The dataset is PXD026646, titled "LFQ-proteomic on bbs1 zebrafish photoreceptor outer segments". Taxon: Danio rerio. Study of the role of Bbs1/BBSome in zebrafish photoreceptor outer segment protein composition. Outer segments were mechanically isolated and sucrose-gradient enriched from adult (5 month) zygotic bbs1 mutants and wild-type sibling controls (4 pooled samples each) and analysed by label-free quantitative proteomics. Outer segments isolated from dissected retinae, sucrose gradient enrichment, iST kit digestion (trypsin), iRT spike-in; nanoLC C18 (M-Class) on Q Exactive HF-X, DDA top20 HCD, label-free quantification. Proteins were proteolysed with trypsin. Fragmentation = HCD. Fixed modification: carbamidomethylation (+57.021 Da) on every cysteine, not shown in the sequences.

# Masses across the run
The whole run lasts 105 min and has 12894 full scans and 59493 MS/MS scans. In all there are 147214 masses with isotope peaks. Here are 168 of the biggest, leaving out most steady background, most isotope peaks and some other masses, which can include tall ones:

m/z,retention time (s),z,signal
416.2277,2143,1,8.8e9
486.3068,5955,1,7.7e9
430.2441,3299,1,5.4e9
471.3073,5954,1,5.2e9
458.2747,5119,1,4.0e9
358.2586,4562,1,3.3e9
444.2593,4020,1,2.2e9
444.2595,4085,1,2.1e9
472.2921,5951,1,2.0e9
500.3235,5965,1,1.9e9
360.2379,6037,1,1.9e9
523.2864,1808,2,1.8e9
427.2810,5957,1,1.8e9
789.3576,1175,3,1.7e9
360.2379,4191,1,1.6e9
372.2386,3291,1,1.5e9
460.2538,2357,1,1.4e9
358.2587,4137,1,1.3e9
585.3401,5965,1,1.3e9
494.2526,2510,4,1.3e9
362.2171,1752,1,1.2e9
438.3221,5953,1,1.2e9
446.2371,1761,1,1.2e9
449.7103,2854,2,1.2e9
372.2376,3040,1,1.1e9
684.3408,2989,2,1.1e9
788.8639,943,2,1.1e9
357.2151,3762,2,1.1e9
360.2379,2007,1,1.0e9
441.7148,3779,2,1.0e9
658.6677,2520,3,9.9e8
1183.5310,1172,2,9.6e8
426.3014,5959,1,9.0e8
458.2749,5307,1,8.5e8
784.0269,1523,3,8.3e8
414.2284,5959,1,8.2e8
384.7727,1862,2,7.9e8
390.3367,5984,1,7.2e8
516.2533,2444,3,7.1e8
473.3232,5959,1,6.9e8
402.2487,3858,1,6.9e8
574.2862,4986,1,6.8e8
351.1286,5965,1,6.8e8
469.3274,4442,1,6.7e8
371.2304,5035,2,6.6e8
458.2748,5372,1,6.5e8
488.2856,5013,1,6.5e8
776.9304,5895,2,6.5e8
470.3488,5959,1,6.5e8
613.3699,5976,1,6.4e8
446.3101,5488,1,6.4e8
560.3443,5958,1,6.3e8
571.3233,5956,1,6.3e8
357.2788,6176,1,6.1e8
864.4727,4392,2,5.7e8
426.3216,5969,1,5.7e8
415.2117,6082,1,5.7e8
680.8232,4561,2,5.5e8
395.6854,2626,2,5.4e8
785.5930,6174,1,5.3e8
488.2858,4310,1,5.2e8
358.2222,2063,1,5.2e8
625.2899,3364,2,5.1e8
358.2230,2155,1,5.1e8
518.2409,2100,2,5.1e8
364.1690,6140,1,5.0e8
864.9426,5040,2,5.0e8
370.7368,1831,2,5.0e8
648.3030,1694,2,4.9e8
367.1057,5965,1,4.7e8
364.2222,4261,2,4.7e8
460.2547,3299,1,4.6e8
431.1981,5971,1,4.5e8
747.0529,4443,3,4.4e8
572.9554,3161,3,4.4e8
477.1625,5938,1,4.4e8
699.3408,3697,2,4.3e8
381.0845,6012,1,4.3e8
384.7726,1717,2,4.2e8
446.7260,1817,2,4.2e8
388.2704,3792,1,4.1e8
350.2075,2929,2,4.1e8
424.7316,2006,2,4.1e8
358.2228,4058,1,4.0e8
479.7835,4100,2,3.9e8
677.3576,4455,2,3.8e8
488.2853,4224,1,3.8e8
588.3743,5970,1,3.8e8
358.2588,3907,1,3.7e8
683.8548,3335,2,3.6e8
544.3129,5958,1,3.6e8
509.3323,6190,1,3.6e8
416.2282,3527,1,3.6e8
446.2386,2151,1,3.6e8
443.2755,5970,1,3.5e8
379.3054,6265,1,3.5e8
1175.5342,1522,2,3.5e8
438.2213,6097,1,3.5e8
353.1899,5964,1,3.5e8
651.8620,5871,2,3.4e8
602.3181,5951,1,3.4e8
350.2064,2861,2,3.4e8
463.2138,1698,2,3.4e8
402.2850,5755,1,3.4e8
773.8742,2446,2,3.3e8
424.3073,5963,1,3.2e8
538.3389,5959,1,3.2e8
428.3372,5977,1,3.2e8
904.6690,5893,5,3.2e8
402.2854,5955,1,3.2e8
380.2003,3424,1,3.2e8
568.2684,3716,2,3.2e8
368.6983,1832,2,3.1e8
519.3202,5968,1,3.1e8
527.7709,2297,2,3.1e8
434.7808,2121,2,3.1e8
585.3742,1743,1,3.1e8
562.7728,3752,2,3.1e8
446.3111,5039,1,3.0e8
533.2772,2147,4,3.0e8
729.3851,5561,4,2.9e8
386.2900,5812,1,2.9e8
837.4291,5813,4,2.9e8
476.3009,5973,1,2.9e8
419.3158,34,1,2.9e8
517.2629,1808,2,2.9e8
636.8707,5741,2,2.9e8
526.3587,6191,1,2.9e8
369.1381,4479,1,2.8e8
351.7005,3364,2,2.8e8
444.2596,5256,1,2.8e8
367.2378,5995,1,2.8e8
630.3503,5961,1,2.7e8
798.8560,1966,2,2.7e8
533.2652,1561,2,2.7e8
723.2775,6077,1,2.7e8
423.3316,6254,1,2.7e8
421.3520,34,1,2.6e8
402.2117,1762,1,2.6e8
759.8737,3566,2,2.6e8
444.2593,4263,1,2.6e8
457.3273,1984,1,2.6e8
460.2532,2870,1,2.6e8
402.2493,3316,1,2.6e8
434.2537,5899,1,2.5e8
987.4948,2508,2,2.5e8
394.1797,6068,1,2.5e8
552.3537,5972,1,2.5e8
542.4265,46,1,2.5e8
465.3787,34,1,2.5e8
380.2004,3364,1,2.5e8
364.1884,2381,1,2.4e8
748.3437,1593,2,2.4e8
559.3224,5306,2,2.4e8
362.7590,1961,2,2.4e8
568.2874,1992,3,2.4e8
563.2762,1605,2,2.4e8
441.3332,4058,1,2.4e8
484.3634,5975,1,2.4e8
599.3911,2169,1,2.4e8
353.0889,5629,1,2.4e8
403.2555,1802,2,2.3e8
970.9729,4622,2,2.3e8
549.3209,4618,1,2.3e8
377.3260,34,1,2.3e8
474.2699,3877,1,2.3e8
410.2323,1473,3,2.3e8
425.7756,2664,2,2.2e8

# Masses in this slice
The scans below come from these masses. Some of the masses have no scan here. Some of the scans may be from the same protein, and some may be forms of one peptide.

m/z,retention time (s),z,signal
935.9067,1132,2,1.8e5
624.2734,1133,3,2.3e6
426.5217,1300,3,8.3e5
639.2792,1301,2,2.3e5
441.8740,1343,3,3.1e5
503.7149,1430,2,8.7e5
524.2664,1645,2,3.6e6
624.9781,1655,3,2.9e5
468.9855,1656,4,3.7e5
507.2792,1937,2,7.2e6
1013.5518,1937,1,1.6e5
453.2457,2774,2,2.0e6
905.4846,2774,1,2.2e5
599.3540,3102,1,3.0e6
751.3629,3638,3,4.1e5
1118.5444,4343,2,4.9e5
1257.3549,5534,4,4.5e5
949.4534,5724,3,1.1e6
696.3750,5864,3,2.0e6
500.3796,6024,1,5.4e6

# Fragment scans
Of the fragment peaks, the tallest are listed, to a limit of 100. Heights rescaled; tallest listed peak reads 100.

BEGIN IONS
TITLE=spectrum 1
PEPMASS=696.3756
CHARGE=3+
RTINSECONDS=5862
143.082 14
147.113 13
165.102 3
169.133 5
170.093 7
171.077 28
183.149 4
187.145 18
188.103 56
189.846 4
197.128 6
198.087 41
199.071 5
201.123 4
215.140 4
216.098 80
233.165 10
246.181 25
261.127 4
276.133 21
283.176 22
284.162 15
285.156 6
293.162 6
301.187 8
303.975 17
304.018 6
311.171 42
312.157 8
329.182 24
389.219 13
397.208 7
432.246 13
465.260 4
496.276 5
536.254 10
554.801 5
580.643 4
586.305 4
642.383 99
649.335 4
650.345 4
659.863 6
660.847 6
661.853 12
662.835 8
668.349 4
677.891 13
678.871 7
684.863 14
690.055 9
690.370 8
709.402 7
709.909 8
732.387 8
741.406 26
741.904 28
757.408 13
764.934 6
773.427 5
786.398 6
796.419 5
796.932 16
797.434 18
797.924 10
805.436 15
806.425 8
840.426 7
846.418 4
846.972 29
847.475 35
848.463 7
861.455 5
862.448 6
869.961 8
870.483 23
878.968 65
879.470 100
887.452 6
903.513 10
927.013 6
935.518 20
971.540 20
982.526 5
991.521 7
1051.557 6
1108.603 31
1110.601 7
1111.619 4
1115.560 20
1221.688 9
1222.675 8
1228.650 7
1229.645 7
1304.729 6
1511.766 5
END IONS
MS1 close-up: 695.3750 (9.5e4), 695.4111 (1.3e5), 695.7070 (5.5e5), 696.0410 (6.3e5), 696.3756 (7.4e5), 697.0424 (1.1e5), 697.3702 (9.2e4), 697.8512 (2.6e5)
Candidate: NTIFQLM(ox)IHTLDPLGEVK with an M+2 precursor
Reliability: secure
Labelled peaks: 879.470 is y15++ isotope | 642.383 is y6+ | 216.098 is b2+ | 878.968 is y15++ | 188.103 is a2+ | 311.171 is b3-H2O+ | 198.087 is b2-H2O+ | 847.475 is y15-CH4SO++ isotope | 1108.603 is y10+ | 846.972 is y15-CH4SO++ | 741.904 is y13++ isotope | 741.406 is y13++ | 246.181 is y2+ | 329.182 is b3+ | 276.133 is int. FQ | 935.518 is y16++ | 971.540 is y9+ | 187.145 is int. TI-CO | 805.436 is y14++ | 684.863 is y12++ | 757.408 is y7+ | 389.219 is int. IFQ | 147.113 is y1+ | 432.246 is y4+ | 903.513 is y16-CH4SO++ | 536.254 is int. FQLM(ox) | 1221.688 is y11+ | 869.961 is y15-H2O++ | 301.187 is a3+ | 312.157 is b3-NH3+ | 397.208 is int. PLGE | 197.128 is int. TI-H2O | 1304.729 is y12-CH4SO+ | 199.071 is b2-NH3+ | 496.276 is int. PLGEV | 554.801 is y10++ | 215.140 is int. TI | 846.418 is b7-H2O+ | 261.127 is int. LM(ox) | 586.305 is b5-H2O+

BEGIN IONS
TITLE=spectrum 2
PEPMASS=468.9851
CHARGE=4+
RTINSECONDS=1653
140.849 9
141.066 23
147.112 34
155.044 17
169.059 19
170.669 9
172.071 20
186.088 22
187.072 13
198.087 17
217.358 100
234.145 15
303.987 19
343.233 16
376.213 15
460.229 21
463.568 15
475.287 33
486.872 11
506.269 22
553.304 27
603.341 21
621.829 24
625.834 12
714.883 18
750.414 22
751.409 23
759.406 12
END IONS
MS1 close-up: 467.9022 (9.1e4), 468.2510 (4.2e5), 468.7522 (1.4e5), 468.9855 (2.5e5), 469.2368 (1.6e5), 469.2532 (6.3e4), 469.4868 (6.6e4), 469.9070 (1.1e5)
Candidate: GNADSSVHPQHGETLPVK
Reliability: probable
Labelled peaks: 147.112 is y1+ | 553.304 is y10++ | 621.829 is y11++ | 172.071 is b2+ | 714.883 is y13++ | 155.044 is b2-NH3+ | 343.233 is y3+

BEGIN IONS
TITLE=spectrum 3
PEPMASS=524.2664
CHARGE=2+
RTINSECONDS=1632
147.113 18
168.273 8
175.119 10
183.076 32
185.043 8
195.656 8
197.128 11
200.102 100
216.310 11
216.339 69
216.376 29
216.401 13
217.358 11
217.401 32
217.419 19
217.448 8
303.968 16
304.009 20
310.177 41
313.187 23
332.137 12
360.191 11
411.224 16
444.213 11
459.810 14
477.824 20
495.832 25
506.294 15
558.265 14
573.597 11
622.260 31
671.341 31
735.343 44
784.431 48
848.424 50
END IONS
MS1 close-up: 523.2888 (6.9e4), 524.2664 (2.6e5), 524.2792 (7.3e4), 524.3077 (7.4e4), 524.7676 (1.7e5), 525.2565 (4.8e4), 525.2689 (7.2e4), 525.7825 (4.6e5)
Candidate: AQILNDM(ox)AR
Reliability: secure
Labelled peaks: 200.102 is b2+ | 848.424 is y7+ | 784.431 is y7-CH4SO+ | 735.343 is y6+ | 183.076 is b2-NH3+ | 622.260 is y5+ | 671.341 is y6-CH4SO+ | 313.187 is b3+ | 558.265 is y5-CH4SO+ | 175.119 is y1+

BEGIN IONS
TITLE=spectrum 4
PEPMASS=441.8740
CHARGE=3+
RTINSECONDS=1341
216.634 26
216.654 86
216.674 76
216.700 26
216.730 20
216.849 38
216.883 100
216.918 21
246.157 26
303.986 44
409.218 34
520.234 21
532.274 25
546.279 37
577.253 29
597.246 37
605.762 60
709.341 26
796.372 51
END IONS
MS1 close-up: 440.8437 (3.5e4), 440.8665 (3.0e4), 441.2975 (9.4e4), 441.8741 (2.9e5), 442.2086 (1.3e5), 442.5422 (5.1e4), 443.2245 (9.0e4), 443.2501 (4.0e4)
Candidate: IGNNESYHYAR
Reliability: secure
Labelled peaks: 605.762 is y10++ | 796.372 is y6+ | 597.246 is y10-NH3++ | 546.279 is y4+ | 409.218 is y3+ | 577.253 is y9++ | 709.341 is y5+ | 246.157 is y2+ | 520.234 is y8++

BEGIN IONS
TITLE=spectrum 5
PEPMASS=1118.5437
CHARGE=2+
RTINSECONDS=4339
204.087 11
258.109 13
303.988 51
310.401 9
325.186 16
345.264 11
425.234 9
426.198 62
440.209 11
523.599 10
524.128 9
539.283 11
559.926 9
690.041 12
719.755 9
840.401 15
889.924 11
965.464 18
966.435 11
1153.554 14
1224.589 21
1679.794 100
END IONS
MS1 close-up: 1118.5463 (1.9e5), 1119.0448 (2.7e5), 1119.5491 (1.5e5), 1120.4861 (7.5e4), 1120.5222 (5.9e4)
Candidate: EAGISVPAGMVASTPDEAYTAAK
Reliability: probable
Labelled peaks: 1679.794 is y17+ | 1224.589 is y12+ | 965.464 is y9+ | 325.186 is int. VPAG | 840.401 is y17++ | 1153.554 is y11+ | 258.109 is b3+ | 440.209 is b5-H2O+ | 539.283 is b6-H2O+ | 889.924 is y18++

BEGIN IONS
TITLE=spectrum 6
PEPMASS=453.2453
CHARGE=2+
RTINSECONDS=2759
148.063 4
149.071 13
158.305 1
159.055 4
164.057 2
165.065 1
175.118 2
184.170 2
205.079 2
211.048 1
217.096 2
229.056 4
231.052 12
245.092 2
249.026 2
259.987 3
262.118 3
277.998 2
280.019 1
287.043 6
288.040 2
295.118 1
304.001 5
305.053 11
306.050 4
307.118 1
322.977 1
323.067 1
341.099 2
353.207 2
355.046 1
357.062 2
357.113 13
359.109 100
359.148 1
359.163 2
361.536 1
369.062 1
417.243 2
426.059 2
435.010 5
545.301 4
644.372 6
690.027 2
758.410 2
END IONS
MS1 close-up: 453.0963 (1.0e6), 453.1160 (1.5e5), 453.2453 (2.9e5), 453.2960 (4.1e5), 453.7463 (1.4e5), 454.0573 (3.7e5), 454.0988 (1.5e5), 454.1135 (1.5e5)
Candidate: FNVQLER
Reliability: probable
Labelled peaks: 644.372 is y5+ | 545.301 is y4+ | 262.118 is b2+ | 758.410 is y6+ | 417.243 is y3+ | 245.092 is b2-NH3+ | 175.118 is y1+

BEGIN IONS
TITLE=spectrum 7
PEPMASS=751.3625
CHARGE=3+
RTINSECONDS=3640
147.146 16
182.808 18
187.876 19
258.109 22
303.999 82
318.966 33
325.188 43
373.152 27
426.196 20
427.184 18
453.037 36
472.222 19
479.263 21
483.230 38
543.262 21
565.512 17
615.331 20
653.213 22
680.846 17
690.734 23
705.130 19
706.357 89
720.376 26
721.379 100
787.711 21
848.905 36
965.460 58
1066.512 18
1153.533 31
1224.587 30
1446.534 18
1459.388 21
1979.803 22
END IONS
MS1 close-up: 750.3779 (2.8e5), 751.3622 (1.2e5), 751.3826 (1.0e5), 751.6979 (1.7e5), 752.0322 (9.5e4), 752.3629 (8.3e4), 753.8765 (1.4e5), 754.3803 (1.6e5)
Against scan 5, the neutral mass is about 15.99 Da heavier. Recurring here: that scan's b3+, y9+, y11+ and y12+.
Candidate: EAGISVPAGM(ox)VASTPDEAYTAAK
Reliability: uncertain
Labelled peaks: 965.460 is y9+ | 325.188 is int. VPAG | 483.230 is y9++ | 1153.533 is y11+ | 1224.587 is y12+ | 373.152 is int. PAGM(ox) | 258.109 is b3+ | 543.262 is int. PAGM(ox)VA | 426.196 is y8-NH3++ | 472.222 is int. PAGM(ox)V | 1066.512 is y10+

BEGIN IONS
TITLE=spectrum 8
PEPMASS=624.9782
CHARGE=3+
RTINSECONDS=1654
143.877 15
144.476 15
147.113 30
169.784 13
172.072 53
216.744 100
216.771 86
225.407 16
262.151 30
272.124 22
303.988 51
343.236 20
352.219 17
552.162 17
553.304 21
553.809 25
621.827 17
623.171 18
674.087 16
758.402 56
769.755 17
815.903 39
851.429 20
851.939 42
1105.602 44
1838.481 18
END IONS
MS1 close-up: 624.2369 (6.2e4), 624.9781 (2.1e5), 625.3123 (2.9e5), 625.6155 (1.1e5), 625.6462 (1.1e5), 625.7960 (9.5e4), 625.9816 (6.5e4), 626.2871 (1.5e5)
The same neutral mass as scan 2, in a different charge state and at about the same time. Recurring here: scan 2's b2+, y1+, y3+, y10++ and y11++.
Candidate: GNADSSVHPQHGETLPVK
Reliability: probable
Labelled peaks: 758.402 is y14++ | 172.072 is b2+ | 1105.602 is y10+ | 815.903 is y15++ | 147.113 is y1+ | 553.809 is y10++ isotope | 553.304 is y10++ | 343.236 is y3+ | 851.429 is y16++ | 621.827 is y11++

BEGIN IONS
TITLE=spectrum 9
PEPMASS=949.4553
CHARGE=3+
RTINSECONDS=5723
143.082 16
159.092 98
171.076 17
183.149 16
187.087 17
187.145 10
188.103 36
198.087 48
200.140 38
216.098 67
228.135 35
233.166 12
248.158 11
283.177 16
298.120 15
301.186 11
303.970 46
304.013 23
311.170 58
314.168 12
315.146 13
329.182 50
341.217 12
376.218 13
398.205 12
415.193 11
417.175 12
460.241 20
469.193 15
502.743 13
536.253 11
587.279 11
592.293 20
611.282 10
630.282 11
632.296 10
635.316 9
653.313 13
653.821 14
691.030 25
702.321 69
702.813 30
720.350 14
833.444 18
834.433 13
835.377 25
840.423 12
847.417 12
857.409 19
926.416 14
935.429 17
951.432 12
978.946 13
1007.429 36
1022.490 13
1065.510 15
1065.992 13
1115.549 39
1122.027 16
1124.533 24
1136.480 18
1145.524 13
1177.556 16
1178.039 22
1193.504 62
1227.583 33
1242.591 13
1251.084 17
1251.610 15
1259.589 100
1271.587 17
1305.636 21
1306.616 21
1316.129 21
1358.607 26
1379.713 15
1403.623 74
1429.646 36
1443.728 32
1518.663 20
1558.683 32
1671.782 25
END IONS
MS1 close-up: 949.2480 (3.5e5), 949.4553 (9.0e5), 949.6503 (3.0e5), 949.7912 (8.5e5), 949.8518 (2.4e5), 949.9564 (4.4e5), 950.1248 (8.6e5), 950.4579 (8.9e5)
Candidate: NTIFQLM(ox)IHTLDPLGEGDDQSEQTK
Reliability: secure
Labelled peaks: 1259.589 is y22++ | 1403.623 is y13+ | 702.321 is y13++ | 216.098 is b2+ | 1193.504 is y11+ | 311.170 is b3-H2O+ | 329.182 is b3+ | 198.087 is b2-H2O+ | 1007.429 is y9+ | 188.103 is a2+ | 1443.728 is b12+ | 835.377 is y7+ | 1316.129 is y23++ | 1518.663 is y14+ | 592.293 is y5+ | 1136.480 is y10+ | 1251.084 is y22-NH3++ | 935.429 is y17++ | 1177.556 is y21-NH3++ | 1122.027 is y20++ | 926.416 is y17-H2O++ | 720.350 is y6+ | 376.218 is y3+ | 301.186 is a3+ | 587.279 is b5-NH3+ | 248.158 is y2+ | 536.253 is int. FQLM(ox)

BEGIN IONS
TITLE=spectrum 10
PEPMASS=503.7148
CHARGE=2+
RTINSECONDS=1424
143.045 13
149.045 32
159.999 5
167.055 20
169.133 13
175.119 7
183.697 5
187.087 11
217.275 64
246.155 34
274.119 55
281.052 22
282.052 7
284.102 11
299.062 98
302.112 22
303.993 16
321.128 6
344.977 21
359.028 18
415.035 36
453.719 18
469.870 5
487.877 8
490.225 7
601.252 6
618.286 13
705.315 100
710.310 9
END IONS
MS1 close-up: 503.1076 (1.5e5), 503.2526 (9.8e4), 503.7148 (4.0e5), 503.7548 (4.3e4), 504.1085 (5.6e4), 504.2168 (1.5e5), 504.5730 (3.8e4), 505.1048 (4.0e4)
Candidate: DWSQEDAR
Reliability: secure
Labelled peaks: 705.315 is y6+ | 274.119 is a2+ | 246.155 is y2+ | 302.112 is b2+ | 618.286 is y5+ | 284.102 is b2-H2O+ | 175.119 is y1+ | 490.225 is y4+ | 601.252 is y5-NH3+

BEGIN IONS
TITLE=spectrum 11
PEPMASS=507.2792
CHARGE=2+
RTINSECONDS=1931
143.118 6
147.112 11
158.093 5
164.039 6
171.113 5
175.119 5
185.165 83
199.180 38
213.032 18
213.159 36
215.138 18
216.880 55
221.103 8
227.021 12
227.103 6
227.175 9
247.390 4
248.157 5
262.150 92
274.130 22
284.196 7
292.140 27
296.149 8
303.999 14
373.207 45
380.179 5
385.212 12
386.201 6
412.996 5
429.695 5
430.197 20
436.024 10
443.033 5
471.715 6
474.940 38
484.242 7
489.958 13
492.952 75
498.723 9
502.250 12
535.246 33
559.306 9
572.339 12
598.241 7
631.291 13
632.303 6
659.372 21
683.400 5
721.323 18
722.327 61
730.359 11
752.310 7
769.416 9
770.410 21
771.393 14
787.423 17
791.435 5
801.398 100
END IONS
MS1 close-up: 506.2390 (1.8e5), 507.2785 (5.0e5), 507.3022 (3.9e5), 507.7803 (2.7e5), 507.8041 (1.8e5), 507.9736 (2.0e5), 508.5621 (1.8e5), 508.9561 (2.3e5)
Candidate: VIAVEEPEK
Reliability: secure
Labelled peaks: 801.398 is y7+ | 185.165 is a2+ | 373.207 is y3+ | 213.159 is b2+ | 631.291 is y5+ | 502.250 is y4+ | 730.359 is y6+ | 147.112 is y1+ | 284.196 is b3+ | 484.242 is y4-H2O+

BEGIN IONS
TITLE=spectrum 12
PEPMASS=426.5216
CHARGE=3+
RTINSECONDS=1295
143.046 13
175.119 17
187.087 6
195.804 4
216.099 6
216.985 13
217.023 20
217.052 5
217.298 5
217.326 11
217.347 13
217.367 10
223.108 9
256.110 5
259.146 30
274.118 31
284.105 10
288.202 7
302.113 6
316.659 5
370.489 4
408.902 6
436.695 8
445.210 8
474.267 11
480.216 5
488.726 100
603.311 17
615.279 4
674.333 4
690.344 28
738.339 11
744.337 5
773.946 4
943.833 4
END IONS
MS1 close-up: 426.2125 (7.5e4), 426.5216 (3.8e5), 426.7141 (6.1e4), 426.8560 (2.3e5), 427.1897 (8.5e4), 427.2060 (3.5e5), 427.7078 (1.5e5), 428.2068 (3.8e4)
Candidate: DWSQEDARDR
Reliability: secure
Labelled peaks: 488.726 is y8++ | 274.118 is a2+ | 259.146 is y4++ | 175.119 is y1+ | 284.105 is b2-H2O+ | 436.695 is y7-NH3++ | 445.210 is y7++ | 302.113 is b2+ | 216.099 is int. SQ | 480.216 is y8-NH3++ | 316.659 is y5++ | 615.279 is y5-NH3+

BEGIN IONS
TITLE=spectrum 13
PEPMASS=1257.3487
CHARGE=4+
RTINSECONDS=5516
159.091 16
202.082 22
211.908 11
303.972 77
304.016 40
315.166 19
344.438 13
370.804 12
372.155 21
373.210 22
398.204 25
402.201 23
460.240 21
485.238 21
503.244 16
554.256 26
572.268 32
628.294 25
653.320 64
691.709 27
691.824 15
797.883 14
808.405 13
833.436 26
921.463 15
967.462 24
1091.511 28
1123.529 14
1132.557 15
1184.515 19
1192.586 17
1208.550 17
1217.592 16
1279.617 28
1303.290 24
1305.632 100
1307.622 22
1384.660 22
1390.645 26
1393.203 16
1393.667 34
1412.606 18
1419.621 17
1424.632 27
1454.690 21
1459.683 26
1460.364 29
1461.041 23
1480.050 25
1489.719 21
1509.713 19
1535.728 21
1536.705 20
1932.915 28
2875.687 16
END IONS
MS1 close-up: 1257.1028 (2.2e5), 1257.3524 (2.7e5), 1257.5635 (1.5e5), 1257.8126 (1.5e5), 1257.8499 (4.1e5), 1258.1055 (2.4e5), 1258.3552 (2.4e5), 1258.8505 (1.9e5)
Candidate: no confident match

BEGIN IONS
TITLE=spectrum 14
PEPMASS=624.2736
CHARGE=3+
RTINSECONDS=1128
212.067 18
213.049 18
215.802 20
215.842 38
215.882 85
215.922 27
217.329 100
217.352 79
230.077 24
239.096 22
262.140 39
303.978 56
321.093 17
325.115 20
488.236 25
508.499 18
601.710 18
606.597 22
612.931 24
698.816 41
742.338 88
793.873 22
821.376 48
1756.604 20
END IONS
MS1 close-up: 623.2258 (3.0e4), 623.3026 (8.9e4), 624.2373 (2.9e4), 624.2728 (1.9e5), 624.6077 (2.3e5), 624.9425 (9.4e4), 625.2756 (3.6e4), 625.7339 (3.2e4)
Candidate: DNGTSGEENRPPEPEDK
Reliability: probable
Labelled peaks: 742.338 is y13++ | 821.376 is y15++ | 698.816 is y12++ | 262.140 is y2+ | 488.236 is y4+ | 230.077 is b2+ | 213.049 is b2-NH3+ | 212.067 is b2-H2O+

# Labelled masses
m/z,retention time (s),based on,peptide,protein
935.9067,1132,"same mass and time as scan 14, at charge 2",DNGTSGEENRPPEPEDK,slc24a1
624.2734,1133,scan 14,DNGTSGEENRPPEPEDK,slc24a1
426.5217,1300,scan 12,DWSQEDARDR,sucla2
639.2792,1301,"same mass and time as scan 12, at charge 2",DWSQEDARDR,sucla2
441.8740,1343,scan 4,IGNNESYHYAR,gbe1b
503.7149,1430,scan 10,DWSQEDAR,sucla2
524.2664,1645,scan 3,AQILNDM(ox)AR,slc24a1
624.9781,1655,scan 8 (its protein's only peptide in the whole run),GNADSSVHPQHGETLPVK,flvcr2a (rests on one peptide)
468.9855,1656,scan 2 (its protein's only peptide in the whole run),GNADSSVHPQHGETLPVK,flvcr2a (rests on one peptide)
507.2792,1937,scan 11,VIAVEEPEK,slc24a1
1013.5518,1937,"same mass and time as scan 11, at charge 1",VIAVEEPEK,slc24a1
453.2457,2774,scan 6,FNVQLER,slc24a1
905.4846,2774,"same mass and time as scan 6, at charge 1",FNVQLER,slc24a1
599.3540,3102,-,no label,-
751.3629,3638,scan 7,EAGISVPAGM(ox)VASTPDEAYTAAK (uncertain),"sucla2, if the peptide is right"
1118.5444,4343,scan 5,EAGISVPAGMVASTPDEAYTAAK,sucla2
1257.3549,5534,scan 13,no label,-
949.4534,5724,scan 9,NTIFQLM(ox)IHTLDPLGEGDDQSEQTK,a variant or close relative of slc24a1
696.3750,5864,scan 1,NTIFQLM(ox)IHTLDPLGEVK with an M+2 precursor,slc24a1
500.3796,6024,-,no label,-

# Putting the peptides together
- Scans 1, 3, 6, 9, 11 and 14: 6 peptides of Sodium/potassium/calcium exchanger 1 (slc24a1, A0A8M9Q2S5) or of its close relatives.
- Scans 5, 10 and 12: 3 peptides of Succinate--CoA ligase [ADP-forming] subunit beta, mitochondrial (sucla2, Q6PBI0). These scans cover residues 69-91 and 296-305 of its 466 residues. Scan 7 may belong here too.